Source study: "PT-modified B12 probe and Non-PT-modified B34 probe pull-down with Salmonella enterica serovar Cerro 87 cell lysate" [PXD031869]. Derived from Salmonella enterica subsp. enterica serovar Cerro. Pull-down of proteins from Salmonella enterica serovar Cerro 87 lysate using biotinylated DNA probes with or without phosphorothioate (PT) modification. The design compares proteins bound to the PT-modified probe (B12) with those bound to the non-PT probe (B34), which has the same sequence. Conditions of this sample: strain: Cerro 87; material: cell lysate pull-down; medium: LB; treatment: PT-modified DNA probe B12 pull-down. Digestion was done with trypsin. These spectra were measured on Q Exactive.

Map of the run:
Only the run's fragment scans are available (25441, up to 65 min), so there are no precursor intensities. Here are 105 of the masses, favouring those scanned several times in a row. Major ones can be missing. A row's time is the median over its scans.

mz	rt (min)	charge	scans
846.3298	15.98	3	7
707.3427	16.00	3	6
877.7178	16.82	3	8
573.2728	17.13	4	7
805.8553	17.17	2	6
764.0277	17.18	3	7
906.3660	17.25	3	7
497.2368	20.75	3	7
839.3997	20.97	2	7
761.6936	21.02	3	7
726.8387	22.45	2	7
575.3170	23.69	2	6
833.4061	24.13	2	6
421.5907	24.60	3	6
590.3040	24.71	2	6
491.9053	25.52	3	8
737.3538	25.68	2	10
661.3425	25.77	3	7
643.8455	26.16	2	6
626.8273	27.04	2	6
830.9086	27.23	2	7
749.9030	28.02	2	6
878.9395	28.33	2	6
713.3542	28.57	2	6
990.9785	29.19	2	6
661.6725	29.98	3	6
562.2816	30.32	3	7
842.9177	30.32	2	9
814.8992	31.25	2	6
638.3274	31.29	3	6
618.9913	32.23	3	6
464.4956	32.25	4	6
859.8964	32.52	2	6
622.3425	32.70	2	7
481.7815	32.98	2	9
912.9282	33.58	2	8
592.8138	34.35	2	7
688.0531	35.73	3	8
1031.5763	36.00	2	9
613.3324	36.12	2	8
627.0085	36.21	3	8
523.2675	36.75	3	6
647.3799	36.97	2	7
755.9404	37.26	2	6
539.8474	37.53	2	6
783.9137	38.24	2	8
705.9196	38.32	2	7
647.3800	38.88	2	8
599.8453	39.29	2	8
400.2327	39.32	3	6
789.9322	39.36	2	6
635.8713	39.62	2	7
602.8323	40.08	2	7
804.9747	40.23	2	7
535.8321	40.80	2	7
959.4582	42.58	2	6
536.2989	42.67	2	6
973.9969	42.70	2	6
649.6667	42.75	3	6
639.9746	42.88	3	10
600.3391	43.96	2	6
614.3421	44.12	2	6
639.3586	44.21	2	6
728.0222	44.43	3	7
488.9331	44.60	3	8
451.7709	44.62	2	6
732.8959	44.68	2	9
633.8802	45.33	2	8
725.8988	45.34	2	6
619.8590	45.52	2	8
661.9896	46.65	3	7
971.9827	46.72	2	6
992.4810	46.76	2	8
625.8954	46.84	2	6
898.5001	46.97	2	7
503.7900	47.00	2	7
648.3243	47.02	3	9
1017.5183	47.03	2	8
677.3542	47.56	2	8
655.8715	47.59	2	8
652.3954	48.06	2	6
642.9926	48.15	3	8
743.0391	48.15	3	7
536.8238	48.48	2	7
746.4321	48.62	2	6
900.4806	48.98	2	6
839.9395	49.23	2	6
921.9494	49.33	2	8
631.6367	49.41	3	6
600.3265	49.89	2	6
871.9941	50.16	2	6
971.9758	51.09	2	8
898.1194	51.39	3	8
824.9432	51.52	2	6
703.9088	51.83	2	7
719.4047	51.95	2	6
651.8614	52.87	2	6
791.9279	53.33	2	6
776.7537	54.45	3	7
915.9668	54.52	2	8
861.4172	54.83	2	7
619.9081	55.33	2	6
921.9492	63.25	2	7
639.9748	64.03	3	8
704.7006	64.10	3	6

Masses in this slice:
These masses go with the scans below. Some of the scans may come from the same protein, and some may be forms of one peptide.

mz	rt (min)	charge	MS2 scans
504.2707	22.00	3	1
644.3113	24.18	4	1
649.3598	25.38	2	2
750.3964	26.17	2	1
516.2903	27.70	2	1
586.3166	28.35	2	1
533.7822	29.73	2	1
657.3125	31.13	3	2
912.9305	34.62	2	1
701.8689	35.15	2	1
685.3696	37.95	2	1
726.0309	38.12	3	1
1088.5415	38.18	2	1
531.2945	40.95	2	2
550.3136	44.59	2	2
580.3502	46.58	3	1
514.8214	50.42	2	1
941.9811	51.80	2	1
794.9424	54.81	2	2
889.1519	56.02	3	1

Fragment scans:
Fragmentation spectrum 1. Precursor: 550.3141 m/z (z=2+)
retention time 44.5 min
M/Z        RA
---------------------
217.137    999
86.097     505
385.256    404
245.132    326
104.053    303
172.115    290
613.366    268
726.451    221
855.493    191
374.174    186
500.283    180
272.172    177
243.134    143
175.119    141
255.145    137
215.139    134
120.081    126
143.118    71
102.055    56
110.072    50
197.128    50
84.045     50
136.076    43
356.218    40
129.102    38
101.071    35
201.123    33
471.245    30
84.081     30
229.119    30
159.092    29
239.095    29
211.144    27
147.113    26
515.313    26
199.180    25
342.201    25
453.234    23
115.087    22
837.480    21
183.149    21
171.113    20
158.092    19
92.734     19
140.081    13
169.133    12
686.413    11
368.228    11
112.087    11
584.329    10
Peak identities:
147.113: y1 +K
500.283: y5
613.366: y6 +I
726.451: y7 +I
855.493: y8 +E
245.132: b2 +ML
374.174: b3 +E
129.102: y1-H2O
837.480: y8-H2O
217.137: a2
183.149: internal IP-CO
211.144: internal IP
215.139: internal LE-CO
243.134: internal LE
356.218: internal LEI
84.045: E-H2O immonium
84.081: K-NH3 immonium
86.097: L/I immonium
101.071: Q immonium
102.055: E immonium
104.053: M immonium
Call: MLEIIPAQGK [firm, 99%]

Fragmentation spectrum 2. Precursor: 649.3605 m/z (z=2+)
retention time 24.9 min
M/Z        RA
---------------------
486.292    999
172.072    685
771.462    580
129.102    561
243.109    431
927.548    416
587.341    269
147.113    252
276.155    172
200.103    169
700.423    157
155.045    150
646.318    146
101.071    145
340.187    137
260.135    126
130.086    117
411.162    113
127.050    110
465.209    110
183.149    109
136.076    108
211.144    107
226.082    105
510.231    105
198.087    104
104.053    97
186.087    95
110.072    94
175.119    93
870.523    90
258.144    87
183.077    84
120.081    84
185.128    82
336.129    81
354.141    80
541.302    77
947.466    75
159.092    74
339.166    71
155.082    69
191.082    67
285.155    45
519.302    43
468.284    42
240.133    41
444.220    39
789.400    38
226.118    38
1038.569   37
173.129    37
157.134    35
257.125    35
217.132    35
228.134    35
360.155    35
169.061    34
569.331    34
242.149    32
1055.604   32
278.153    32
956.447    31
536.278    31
Peak identities:
147.113: y1 +K
276.155: y2 +E
486.292: y4 +PL
587.341: y5 +T
700.423: y6 +L
771.462: y7 +A
870.523: y8 +V
927.548: y9 +G
1055.604: y10 +Q
172.072: b2 +GN
243.109: b3 +A
129.102: y1-H2O
130.086: y1-NH3
258.144: y2-H2O
468.284: y4-H2O
569.331: y5-H2O
1038.569: y10-NH3
519.302: y10-H2O(2+)
155.045: b2-NH3
226.082: b3-NH3
354.141: b4-NH3
411.162: b5-NH3
510.231: b6-NH3
157.134: internal AL-CO
183.149: internal PL-CO
185.128: internal AL
186.087: internal NA
200.103: internal AQ
211.144: internal PL
228.134: internal GVA
257.125: internal AQG
285.155: internal QGV
340.187: internal PLE
101.071: Q immonium
Call: GNAQGVALTPLEK [firm, 99%]

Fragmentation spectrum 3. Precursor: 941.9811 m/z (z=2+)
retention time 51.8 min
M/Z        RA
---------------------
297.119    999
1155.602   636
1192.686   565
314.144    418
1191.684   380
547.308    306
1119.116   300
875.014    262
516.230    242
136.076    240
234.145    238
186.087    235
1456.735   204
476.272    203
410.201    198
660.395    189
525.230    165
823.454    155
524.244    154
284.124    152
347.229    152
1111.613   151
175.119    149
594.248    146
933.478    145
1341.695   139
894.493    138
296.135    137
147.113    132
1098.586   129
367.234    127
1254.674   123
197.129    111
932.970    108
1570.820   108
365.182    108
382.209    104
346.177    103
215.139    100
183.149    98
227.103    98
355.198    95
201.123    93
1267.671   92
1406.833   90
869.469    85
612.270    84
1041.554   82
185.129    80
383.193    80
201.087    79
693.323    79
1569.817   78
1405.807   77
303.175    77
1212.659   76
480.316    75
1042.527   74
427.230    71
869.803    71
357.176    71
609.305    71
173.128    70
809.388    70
Peak identities:
147.113: y1 +K
234.145: y2 +S
347.229: y3 +L
476.272: y4 +E
547.308: y5 +A
660.395: y6 +L
823.454: y7 +Y
894.493: y8 +A
1041.554: y9 +F
1098.586: y10 +G
1155.602: y11 +G
1254.674: y12 +V
1341.695: y13 +S
1456.735: y14 +D
1569.817: y15 +L
186.087: b2 +QG
314.144: b3 +Q
427.230: b4 +L
296.135: b3-H2O
297.119: b3-NH3
410.201: b4-NH3
524.244: b5-H2O
525.230: b5-NH3
932.970: precursor-H2O(2+)
173.128: internal LS-CO
185.129: internal LA
201.087: internal AE
201.123: internal LS
357.176: internal QLD
136.076: Y immonium
933.478: precursor-H2O(2+) 13C
1570.820: y15 13C
Call: QGQLDSVGGFAYLAELSK [firm, 99%]

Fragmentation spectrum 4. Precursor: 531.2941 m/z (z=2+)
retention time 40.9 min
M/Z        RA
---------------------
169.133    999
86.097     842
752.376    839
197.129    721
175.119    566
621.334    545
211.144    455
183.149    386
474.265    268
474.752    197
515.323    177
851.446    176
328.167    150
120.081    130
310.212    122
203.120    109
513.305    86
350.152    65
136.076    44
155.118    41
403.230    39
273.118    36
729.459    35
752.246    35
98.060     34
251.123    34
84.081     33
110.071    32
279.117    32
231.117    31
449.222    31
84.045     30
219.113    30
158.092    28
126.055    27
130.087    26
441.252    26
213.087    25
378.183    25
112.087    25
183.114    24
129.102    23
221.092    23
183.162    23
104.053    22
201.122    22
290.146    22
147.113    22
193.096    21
Peak identities:
175.119: y1 +R
290.146: y2 +D
403.230: y3 +I
474.265: y4 +A
621.334: y5 +F
752.376: y6 +M
851.446: y7 +V
474.752: y8(2+) +P
211.144: b2 +LP
310.212: b3 +V
441.252: b4 +M
158.092: y1-NH3
273.118: y2-NH3
183.149: a2
169.133: internal PV-CO
197.129: internal PV
203.120: internal VM-CO
219.113: internal FA
231.117: internal VM
251.123: internal MF-CO
279.117: internal MF
328.167: internal PVM
350.152: internal MFA
378.183: internal VMF
449.222: internal VMFA
86.097: L/I immonium
104.053: M immonium
112.087: R-NH3 immonium
120.081: F immonium
Call: LPVMFAIDR [firm, 99%]

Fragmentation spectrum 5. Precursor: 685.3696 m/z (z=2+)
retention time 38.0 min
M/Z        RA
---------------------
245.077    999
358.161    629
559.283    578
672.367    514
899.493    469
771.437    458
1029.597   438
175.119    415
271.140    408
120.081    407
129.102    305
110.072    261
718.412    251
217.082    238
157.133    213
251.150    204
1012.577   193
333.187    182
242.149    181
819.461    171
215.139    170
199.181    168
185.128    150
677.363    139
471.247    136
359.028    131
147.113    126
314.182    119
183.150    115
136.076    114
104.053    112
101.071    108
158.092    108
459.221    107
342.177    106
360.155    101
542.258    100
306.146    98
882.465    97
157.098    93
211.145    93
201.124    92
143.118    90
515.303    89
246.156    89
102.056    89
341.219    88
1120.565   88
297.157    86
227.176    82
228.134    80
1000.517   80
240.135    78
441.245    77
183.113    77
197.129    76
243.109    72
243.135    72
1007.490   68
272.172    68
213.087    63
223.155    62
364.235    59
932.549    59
Peak identities:
175.119: y1 +R
333.187: y3 +GT
559.283: y5 +PE
672.367: y6 +L
771.437: y7 +V
899.493: y8 +Q
1012.577: y9 +L
245.077: b2 +DE
358.161: b3 +L
471.247: b4 +L
158.092: y1-NH3
542.258: y5-NH3
882.465: y8-NH3
441.245: y8-H2O(2+)
217.082: a2
183.150: internal LP-CO
199.181: internal LL-CO
211.145: internal LP
215.139: internal EL-CO
227.176: internal LL
228.134: internal QV
242.149: internal LQ
243.135: internal EL
341.219: internal LQV
101.071: Q immonium
102.056: E immonium
Call: DELLQVLPEGTR [firm, 99%]
Probably mixed in: VGNAPITPDFVLK [z=2] - y1 147.113, b2 157.098, b3 271.140, b4 342.177, y6 718.412, y7 819.461, y8 932.549, y9 1029.597

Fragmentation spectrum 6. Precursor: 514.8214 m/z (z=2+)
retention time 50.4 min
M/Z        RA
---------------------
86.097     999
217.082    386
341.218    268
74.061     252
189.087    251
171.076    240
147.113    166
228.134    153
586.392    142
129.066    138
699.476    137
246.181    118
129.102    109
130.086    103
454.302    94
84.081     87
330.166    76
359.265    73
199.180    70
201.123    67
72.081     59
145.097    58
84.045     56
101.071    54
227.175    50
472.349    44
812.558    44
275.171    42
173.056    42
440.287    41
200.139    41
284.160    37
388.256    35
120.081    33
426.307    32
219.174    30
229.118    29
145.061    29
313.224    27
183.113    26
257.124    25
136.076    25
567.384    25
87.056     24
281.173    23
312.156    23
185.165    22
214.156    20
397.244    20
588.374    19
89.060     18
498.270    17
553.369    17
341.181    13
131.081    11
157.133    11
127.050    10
Peak identities: no ion series assigned
Call: none found

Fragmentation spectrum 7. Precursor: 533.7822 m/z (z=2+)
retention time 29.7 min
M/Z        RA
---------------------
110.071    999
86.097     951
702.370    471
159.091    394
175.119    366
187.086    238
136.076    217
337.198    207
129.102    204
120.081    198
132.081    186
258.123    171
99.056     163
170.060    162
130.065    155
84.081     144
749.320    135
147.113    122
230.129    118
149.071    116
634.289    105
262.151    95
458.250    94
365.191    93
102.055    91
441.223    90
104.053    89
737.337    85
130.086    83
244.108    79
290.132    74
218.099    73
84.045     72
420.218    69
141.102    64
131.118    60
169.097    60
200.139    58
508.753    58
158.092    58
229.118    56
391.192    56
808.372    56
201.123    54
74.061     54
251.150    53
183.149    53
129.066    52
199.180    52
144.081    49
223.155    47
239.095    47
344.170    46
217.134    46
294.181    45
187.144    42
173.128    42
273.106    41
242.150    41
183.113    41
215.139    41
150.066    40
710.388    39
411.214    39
Peak identities:
175.119: y1 +R
458.250: y3 +PW
702.370: y5 +PF
420.218: y6(2+) +H
365.191: b4
158.092: y1-NH3
344.170: y2-NH3
441.223: y3-NH3
200.139: a3
337.198: a4
223.155: internal LH-CO
251.150: internal LH
86.097: L/I immonium
110.071: H immonium
120.081: F immonium
159.091: W immonium
Call: GGLHPFPWR [good, 95%]

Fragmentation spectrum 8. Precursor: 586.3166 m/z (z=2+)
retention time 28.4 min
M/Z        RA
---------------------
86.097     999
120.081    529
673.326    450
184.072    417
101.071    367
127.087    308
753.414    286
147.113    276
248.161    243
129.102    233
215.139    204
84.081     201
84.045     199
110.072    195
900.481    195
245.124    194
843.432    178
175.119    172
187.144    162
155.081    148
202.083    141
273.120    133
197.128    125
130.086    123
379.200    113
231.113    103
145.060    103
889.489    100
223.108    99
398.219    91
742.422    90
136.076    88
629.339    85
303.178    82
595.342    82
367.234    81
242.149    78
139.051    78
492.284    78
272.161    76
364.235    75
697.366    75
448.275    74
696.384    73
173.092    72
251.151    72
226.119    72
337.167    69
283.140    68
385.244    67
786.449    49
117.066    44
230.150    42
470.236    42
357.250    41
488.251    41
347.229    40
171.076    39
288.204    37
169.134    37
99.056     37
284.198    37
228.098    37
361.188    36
Peak identities:
147.113: y1 +K
248.161: y2 +T
379.200: y3 +M
492.284: y4 +I
629.339: y5 +H
742.422: y6 +L
889.489: y7 +F
155.081: b2 +GP
283.140: b3 +Q
129.102: y1-H2O
130.086: y1-NH3
230.150: y2-H2O
361.188: y3-H2O
127.087: a2
364.235: internal LHI
398.219: internal FLH
84.045: Q-NH3 immonium
84.081: K-NH3 immonium
86.097: L/I immonium
101.071: Q immonium
110.072: H immonium
120.081: F immonium
Call: GPQFLHIMTK [firm, 99%]

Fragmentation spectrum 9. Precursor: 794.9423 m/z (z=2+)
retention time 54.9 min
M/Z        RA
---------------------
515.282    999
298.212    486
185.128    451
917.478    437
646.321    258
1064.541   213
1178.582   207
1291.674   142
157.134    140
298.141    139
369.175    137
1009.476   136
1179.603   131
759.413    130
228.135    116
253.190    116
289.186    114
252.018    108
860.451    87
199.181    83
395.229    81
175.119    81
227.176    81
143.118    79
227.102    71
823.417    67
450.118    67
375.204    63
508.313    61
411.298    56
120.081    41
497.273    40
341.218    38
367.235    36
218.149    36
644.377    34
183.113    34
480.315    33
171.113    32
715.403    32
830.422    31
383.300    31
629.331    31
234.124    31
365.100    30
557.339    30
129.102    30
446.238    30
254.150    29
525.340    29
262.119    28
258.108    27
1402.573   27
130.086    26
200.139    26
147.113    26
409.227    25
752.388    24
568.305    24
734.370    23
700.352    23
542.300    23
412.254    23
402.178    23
Peak identities:
147.113: y1 +K
218.149: y2 +A
289.186: y3 +A
515.282: y5 +PE
646.321: y6 +M
759.413: y7 +L
860.451: y8 +T
917.478: y9 +G
1064.541: y10 +F
1178.582: y11 +N
1291.674: y12 +L
185.128: b2 +LA
298.212: b3 +I
411.298: b4 +L
525.340: b5 +N
129.102: y1-H2O
130.086: y1-NH3
200.139: y2-H2O
497.273: y5-H2O
508.313: b5-NH3
157.134: a2
383.300: a4
199.181: internal IL-CO
227.102: internal PE
227.176: internal IL
228.135: internal LN
234.124: internal NF-CO
262.119: internal NF
298.141: internal PEA
341.218: internal ILN
369.175: internal PEAA
375.204: internal LNF
412.254: internal AILN
120.081: F immonium
Call: LAILNFGTLMPEAAK [firm, 99%]

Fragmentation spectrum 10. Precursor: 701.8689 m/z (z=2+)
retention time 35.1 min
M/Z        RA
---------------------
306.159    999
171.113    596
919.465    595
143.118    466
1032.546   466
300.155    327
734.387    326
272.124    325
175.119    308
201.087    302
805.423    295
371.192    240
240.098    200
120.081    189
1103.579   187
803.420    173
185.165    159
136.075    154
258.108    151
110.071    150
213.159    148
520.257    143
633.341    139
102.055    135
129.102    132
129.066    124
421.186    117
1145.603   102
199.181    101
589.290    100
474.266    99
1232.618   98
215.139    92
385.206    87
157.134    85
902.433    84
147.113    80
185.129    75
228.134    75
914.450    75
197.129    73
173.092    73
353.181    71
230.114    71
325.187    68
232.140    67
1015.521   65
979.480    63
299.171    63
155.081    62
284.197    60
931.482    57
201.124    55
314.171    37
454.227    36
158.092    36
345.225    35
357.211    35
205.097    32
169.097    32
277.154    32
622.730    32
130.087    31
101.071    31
Peak identities:
175.119: y1 +R
306.159: y2 +M
421.186: y3 +D
520.257: y4 +V
633.341: y5 +L
734.387: y6 +T
805.423: y7 +A
919.465: y8 +N
1032.546: y9 +L
1103.579: y10 +A
1232.618: y11 +E
171.113: b2 +VA
300.155: b3 +E
371.192: b4 +A
158.092: y1-NH3
902.433: y8-NH3
1015.521: y9-NH3
353.181: b4-H2O
143.118: a2
155.081: internal AT-H2O
157.134: internal AL-CO
173.092: internal AT
185.129: internal AL
185.165: internal LV-CO
197.129: internal TL-H2O
201.087: internal AE
213.159: internal LV
215.139: internal TL
228.134: internal LN
272.124: internal AEA
299.171: internal ALN
314.171: internal EAL
385.206: internal AEAL
102.055: E immonium
Call: VAEALNATLVDMR [firm, 99%]

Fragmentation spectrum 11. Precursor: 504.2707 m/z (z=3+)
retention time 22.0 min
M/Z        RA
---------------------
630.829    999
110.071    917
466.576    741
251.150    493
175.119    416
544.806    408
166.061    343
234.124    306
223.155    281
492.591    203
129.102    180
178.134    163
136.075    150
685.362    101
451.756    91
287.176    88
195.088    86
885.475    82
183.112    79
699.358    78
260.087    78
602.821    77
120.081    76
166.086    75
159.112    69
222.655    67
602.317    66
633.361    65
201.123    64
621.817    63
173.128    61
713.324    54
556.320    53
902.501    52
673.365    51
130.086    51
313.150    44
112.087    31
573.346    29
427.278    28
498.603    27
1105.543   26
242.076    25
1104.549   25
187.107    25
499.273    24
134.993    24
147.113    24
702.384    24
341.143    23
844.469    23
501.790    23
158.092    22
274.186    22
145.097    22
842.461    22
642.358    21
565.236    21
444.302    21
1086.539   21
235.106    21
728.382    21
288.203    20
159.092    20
Peak identities:
175.119: y1 +R
444.302: y3 +LR
222.655: y3(2+)
573.346: y4 +E
287.176: y4(2+)
702.384: y5 +E
902.501: y7 +SL
451.756: y7(2+)
544.806: y9(2+) +SV
602.317: y10(2+) +D
630.829: y11(2+) +G
699.358: y12(2+) +H
466.576: y12(3+)
251.150: b2 +LH
158.092: y1-NH3
427.278: y3-NH3
556.320: y4-NH3
685.362: y5-NH3
885.475: y7-NH3
223.155: a2
159.112: internal SV-CO
173.128: internal SL-CO
183.112: internal SL-H2O
187.107: internal SV
195.088: internal HG
201.123: internal SL
242.076: internal GDS-H2O
260.087: internal GDS
110.071: H immonium
112.087: R-NH3 immonium
602.821: y10(2+) 13C
Call: LHGDSVSLEELRR [firm, 99%]

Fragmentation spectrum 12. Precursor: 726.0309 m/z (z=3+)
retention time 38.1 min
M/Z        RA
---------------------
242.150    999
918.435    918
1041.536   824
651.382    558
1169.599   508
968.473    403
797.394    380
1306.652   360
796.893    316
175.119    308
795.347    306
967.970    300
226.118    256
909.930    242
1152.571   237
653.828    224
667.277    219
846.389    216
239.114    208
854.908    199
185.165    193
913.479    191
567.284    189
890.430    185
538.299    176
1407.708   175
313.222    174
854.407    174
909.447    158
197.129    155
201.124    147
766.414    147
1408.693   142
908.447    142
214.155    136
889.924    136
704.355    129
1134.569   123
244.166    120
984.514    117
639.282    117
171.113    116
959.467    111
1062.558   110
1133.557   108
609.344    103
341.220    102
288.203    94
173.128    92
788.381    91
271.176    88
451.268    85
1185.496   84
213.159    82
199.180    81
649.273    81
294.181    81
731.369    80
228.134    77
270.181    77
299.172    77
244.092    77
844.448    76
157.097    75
Peak identities:
175.119: y1 +R
288.203: y2 +L
451.268: y3 +Y
538.299: y4 +S
651.382: y5 +L
766.414: y6 +D
913.479: y7 +F
984.514: y8 +A
1041.536: y9 +G
1169.599: y10 +Q
1306.652: y11 +H
653.828: y11(2+)
1407.708: y12 +T
704.355: y12(2+)
796.893: y14(2+) +GQ
854.407: y15(2+) +D
889.924: y16(2+) +A
918.435: y17(2+) +G
967.970: y18(2+) +V
242.150: b3 +AGI
341.220: b4 +V
271.176: y2-NH3
1152.571: y10-NH3
788.381: y14-NH3(2+)
909.930: y17-NH3(2+)
959.467: y18-NH3(2+)
214.155: a3
313.222: a4
157.097: internal VG
171.113: internal GI
173.128: internal LS-CO
185.165: internal IV-CO
201.124: internal LS
213.159: internal IV
228.134: internal VGA
239.114: internal TH
244.092: internal GAD
270.181: internal GIV
797.394: y14(2+) 13C
854.908: y15(2+) 13C
890.430: y16(2+) 13C
968.473: y18(2+) 13C
Call: AGIVGADGQTHQGAFDLSYLR [firm, 99%]

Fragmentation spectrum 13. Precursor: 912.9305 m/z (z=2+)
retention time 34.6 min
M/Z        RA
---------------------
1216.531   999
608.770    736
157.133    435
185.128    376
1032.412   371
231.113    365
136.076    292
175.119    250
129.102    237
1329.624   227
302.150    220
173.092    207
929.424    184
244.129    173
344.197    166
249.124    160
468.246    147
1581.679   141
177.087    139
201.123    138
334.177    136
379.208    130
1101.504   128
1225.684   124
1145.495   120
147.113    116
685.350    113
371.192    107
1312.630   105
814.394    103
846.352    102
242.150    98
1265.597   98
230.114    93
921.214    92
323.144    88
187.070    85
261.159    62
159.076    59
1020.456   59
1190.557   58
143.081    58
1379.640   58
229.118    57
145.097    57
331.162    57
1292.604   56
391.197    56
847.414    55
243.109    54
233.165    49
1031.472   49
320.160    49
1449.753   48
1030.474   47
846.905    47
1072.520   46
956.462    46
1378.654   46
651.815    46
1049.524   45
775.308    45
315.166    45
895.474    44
Peak identities: no ion series assigned
Call: no confident match

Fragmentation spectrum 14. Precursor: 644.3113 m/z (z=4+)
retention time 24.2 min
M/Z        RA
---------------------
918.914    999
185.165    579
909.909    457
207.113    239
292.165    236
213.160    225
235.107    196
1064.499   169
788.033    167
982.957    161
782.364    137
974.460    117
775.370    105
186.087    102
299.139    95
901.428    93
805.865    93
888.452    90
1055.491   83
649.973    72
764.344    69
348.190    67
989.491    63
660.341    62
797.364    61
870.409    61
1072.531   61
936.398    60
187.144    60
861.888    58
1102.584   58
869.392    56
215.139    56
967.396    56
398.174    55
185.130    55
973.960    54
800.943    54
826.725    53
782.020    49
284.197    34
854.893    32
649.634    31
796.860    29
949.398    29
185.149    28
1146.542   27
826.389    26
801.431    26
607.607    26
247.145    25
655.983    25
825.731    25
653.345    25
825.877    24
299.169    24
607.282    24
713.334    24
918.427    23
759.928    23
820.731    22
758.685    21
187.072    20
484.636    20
Peak identities: no ion series assigned
Call: unidentified

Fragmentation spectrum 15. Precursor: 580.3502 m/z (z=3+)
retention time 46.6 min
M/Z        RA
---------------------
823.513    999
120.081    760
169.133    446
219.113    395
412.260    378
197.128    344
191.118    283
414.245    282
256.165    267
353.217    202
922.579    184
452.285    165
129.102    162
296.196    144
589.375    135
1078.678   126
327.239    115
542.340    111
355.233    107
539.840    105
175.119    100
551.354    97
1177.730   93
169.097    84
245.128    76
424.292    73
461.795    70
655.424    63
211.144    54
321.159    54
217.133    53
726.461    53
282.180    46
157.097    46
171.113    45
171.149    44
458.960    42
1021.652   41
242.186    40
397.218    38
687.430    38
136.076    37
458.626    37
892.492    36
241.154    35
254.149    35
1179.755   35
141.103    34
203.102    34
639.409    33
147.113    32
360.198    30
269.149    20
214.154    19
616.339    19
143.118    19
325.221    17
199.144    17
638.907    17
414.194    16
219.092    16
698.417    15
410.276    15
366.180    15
Peak identities:
175.119: y1 +R
414.245: y4 +PAA
542.340: y5 +K
655.424: y6 +I
726.461: y7 +A
823.513: y8 +P
412.260: y8(2+)
922.579: y9 +V
461.795: y9(2+)
1021.652: y10 +V
1078.678: y11 +G
539.840: y11(2+)
1177.730: y12 +V
589.375: y12(2+)
638.907: y13(2+) +V
687.430: y14(2+) +P
458.626: y14(3+)
219.113: b2 +FA
366.180: b3 +F
397.218: y4-NH3
191.118: a2
129.102: internal VG-CO
141.103: internal PA-CO
157.097: internal VG
169.097: internal PA
169.133: internal PV-CO
171.149: internal VV-CO
197.128: internal PV
199.144: internal VV
217.133: internal FP-CO
242.186: internal IK
245.128: internal FP
256.165: internal VVG
282.180: internal PAI
296.196: internal PVV
353.217: internal PVVG
355.233: internal VVGV
410.276: internal PAIK
452.285: internal PVVGV
551.354: internal PVVGVV
120.081: F immonium
458.960: y14(3+) 13C
Call: FAFPVVGVVPAIKPAAR [firm, 99%]

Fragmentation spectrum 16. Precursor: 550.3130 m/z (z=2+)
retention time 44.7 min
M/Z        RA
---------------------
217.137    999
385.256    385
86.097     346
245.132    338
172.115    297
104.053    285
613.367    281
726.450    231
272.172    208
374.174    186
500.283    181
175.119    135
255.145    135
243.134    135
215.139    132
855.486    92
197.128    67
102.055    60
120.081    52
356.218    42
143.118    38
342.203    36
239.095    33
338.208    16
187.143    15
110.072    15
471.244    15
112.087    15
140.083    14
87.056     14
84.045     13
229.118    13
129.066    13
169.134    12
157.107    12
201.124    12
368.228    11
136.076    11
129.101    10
Same precursor as scan 1 and at about the same time. Shared peaks include that scan's b2, b3, y5, y6, y7 and y8.
Peak identities:
500.283: y5
613.367: y6 +I
726.450: y7 +I
855.486: y8 +E
245.132: b2 +ML
374.174: b3 +E
129.101: y1-H2O
217.137: a2
215.139: internal LE-CO
243.134: internal LE
338.208: internal LEI-H2O
356.218: internal LEI
84.045: E-H2O immonium
86.097: L/I immonium
102.055: E immonium
104.053: M immonium
Call: MLEIIPAQGK [good, 90%]

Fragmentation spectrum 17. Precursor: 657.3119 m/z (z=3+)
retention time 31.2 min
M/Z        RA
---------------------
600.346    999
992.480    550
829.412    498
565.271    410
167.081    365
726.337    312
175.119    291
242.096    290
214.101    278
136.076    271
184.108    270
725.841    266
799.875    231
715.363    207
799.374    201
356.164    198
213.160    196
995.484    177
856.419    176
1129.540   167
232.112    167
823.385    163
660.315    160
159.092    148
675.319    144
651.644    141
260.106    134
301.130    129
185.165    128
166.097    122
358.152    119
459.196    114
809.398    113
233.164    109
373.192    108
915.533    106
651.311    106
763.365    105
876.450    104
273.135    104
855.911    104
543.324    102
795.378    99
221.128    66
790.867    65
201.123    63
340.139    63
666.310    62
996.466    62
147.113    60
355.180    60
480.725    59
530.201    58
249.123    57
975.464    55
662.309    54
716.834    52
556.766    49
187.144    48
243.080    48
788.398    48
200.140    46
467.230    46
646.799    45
Peak identities:
175.119: y1 +R
543.324: y5
600.346: y6 +G
715.363: y7 +D
829.412: y8 +N
992.480: y9 +Y
1129.540: y10 +H
565.271: y10(2+)
646.799: y11(2+) +Y
675.319: y12(2+) +G
725.841: y13(2+) +T
799.374: y14(2+) +F
855.911: y15(2+) +L
260.106: b2 +QM
373.192: b3 +L
975.464: y9-NH3
556.766: y10-NH3(2+)
666.310: y12-H2O(2+)
716.834: y13-H2O(2+)
790.867: y14-NH3(2+)
242.096: b2-H2O
243.080: b2-NH3
355.180: b3-H2O
356.164: b3-NH3
660.315: b6-H2O
823.385: b7-H2O
480.725: b8-H2O(2+)
232.112: a2
651.311: precursor-H2O(3+)
651.644: precursor-NH3(3+)
221.128: internal FT-CO
249.123: internal FT
273.135: internal YH-CO
301.130: internal YH
358.152: internal GYH
459.196: internal TGYH
530.201: internal HYND
136.076: Y immonium
726.337: y13(2+) 13C
799.875: y14(2+) 13C
856.419: y15(2+) 13C
Call: QMLFTGYHYNDGPTAVR [firm, 99%]

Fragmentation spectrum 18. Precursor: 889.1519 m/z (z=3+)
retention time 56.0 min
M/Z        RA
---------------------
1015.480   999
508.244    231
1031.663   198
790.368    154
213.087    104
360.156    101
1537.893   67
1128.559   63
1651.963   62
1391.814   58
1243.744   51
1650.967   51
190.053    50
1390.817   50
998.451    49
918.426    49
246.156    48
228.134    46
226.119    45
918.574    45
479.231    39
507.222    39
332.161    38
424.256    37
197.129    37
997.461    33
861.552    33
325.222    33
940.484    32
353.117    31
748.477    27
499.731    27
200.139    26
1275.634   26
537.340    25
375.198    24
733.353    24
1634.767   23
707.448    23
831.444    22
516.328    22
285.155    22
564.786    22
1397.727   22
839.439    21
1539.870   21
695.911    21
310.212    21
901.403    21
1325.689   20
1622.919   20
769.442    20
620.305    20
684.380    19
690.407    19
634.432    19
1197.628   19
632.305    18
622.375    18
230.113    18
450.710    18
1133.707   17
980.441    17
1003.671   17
Peak identities:
246.156: y2 +AR
375.198: y3 +E
632.305: y5 +QE
733.353: y6 +T
790.368: y7 +G
918.426: y8 +Q
1015.480: y9 +P
508.244: y9(2+)
1128.559: y10 +I
564.786: y10(2+)
1275.634: y11 +F
1634.767: y14 +PDF
325.222: b3 +KPV
634.432: b6 +PVL
748.477: b7 +N
861.552: b8 +I
918.574: b9 +G
1031.663: b10 +L
516.328: b10(2+)
1243.744: b12 +PD
622.375: b12(2+)
1390.817: b13 +F
695.911: b13(2+)
1537.893: b14 +F
769.442: b14(2+)
1650.967: b15 +I
901.403: y8-NH3
450.710: y8-H2O(2+)
997.461: y9-H2O
998.451: y9-NH3
499.731: y9-NH3(2+)
1003.671: a10
197.129: internal PV
200.139: internal LN-CO
213.087: internal PD
226.119: internal PQ
228.134: internal LN
230.113: internal TQ
285.155: internal NIG
310.212: internal PVL
360.156: internal PDF
424.256: internal PVLN
507.222: internal PDFF
537.340: internal PVLNI
620.305: internal PDFFI
1391.814: b13 13C
1651.963: b15 13C
Call: KPVPVLNIGLPDFFIPQGTQEEAR [firm, 99%]

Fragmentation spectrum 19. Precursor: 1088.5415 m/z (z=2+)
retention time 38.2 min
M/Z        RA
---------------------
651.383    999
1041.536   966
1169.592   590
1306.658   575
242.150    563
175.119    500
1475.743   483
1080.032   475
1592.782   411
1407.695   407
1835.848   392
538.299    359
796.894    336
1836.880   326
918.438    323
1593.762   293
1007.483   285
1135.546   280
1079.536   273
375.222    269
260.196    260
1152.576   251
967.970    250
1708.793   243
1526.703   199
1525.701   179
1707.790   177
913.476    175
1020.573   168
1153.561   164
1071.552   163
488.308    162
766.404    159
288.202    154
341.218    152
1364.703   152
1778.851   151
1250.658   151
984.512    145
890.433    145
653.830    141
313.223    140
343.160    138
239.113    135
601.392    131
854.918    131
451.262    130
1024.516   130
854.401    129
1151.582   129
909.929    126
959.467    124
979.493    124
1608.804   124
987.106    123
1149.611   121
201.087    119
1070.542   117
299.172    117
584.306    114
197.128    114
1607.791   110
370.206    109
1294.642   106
Same neutral mass as scan 12, at another charge and at about the same time. The peaks in common include that scan's y10, y11, y11(2+), y12, y14(2+), y15(2+), y17(2+) and y18(2+).
Peak identities:
175.119: y1 +R
288.202: y2 +L
451.262: y3 +Y
538.299: y4 +S
651.383: y5 +L
766.404: y6 +D
913.476: y7 +F
984.512: y8 +A
1041.536: y9 +G
1169.592: y10 +Q
1306.658: y11 +H
653.830: y11(2+)
1407.695: y12 +T
1592.782: y14 +GQ
796.894: y14(2+)
1707.790: y15 +D
854.401: y15(2+)
1778.851: y16 +A
1835.848: y17 +G
918.438: y17(2+)
967.970: y18(2+) +V
1024.516: y19(2+) +I
242.150: b3 +AGI
341.218: b4 +V
584.306: b7 +GAD
1007.483: b11
1135.546: b12 +Q
1525.701: b16
1151.582: y10-H2O
1152.576: y10-NH3
909.929: y17-NH3(2+)
959.467: y18-NH3(2+)
1708.793: b18-NH3
313.223: a4
979.493: a11
1079.536: precursor-H2O(2+)
1080.032: precursor-NH3(2+)
239.113: internal TH
343.160: internal VGAD
1526.703: b16 13C
Call: AGIVGADGQTHQGAFDLSYLR [firm, 99%]

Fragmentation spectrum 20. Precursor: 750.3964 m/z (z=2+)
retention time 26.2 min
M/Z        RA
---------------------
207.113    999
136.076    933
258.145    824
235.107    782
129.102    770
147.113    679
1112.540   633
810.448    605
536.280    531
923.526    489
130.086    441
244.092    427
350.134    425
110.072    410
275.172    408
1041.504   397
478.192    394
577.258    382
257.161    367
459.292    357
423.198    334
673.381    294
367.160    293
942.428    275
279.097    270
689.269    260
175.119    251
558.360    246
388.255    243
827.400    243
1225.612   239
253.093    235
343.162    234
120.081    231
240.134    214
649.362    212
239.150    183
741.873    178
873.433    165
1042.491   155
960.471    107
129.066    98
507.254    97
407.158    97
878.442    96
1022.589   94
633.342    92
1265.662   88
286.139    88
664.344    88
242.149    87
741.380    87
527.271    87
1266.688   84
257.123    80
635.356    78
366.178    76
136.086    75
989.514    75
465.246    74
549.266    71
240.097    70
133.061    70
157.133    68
Peak identities:
147.113: y1 +K
275.172: y2 +Q
388.255: y3 +I
459.292: y4 +A
558.360: y5 +V
673.381: y6 +D
810.448: y7 +H
923.526: y8 +I
1022.589: y9 +V
1265.662: y11 +DQ
633.342: y11(2+)
235.107: b2 +AY
350.134: b3 +D
478.192: b4 +Q
577.258: b5 +V
827.400: b7 +IH
942.428: b8 +D
1041.504: b9 +V
1112.540: b10 +A
1225.612: b11 +I
129.102: y1-H2O
130.086: y1-NH3
257.161: y2-H2O
258.145: y2-NH3
207.113: a2
549.266: a5
741.380: precursor-H2O(2+)
741.873: precursor-NH3(2+)
242.149: internal IQ
244.092: internal DQ
253.093: internal HD
279.097: internal YD
286.139: internal DVA
343.162: internal DQV
366.178: internal IHD
407.158: internal YDQ
423.198: internal HDVA
465.246: internal VIHD
110.072: H immonium
136.076: Y immonium
Call: AYDQVIHDVAIQK [firm, 99%]

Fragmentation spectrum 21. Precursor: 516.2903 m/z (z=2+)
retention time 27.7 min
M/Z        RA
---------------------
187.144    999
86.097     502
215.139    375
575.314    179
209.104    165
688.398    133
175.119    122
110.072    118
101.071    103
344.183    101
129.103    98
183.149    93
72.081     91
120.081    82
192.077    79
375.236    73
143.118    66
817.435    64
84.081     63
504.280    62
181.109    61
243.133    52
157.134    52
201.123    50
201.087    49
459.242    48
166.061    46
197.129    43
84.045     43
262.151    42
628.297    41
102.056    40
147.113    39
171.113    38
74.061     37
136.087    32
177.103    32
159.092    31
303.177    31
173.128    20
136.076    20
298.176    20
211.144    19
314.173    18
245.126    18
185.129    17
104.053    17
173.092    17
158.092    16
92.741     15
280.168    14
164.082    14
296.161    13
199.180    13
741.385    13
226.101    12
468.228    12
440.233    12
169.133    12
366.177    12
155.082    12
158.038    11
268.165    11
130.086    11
Peak identities:
175.119: y1 +R
262.151: y2 +S
375.236: y3 +I
504.280: y4 +E
575.314: y5 +A
688.398: y6 +I
817.435: y7 +E
215.139: b2 +TL
344.183: b3 +E
158.092: y1-NH3
245.126: y2-NH3
197.129: b2-H2O
74.061: a1
187.144: a2
157.134: internal IA-CO
173.092: internal AE-CO
173.128: internal IS-CO
185.129: internal IA
201.087: internal AE
201.123: internal IS
243.133: internal LE
296.161: internal EIA-H2O
314.173: internal EIA
84.045: E-H2O immonium
86.097: L/I immonium
102.056: E immonium
Call: TLEIAEISR [firm, 99%]

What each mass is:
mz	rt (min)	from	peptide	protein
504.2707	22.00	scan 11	LHGDSVSLEELRR	murI
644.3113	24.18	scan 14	unknown	-
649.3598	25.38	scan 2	GNAQGVALTPLEK	dxs
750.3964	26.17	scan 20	AYDQVIHDVAIQK	dxs
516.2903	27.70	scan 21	TLEIAEISR	dnaB
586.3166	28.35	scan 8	GPQFLHIMTK	dxs
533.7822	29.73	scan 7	GGLHPFPWR	dxs
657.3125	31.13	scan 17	QMLFTGYHYNDGPTAVR	dxs
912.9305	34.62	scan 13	unknown	-
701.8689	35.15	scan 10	VAEALNATLVDMR	dxs
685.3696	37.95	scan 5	DELLQVLPEGTR	murI
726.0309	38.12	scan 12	AGIVGADGQTHQGAFDLSYLR	dxs
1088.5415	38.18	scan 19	AGIVGADGQTHQGAFDLSYLR	dxs
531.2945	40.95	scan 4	LPVMFAIDR	dxs
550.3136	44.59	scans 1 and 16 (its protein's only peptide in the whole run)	MLEIIPAQGK	Uncharacterized protein (Q8Z374) (rests on one peptide)
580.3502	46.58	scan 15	FAFPVVGVVPAIKPAAR	murI
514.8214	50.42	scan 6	unknown	-
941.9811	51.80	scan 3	QGQLDSVGGFAYLAELSK	dnaB
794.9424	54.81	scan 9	LAILNFGTLMPEAAK	dxs
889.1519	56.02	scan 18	KPVPVLNIGLPDFFIPQGTQEEAR	dxs

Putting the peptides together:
- Scans 2, 4, 7, 8, 9, 10, 12, 17, 18, 19 and 20: 10 peptides of 1-deoxy-D-xylulose-5-phosphate synthase (dxs, Q8ZRD1). These scans cover residues 102-110, 274-283, 399-441, 459-475, 479-491, 506-533 and 578-601 of its 620 residues.
- Scans 3 and 21: 2 peptides of Replicative DNA helicase DnaB (dnaB, P0A1Q4). These scans cover residues 94-111 and 358-366 of its 471 residues.
- Scans 5, 11 and 15: 3 peptides of Glutamate racemase (murI, P40723). These scans cover residues 107-123, 173-185 and 212-223 of its 283 residues.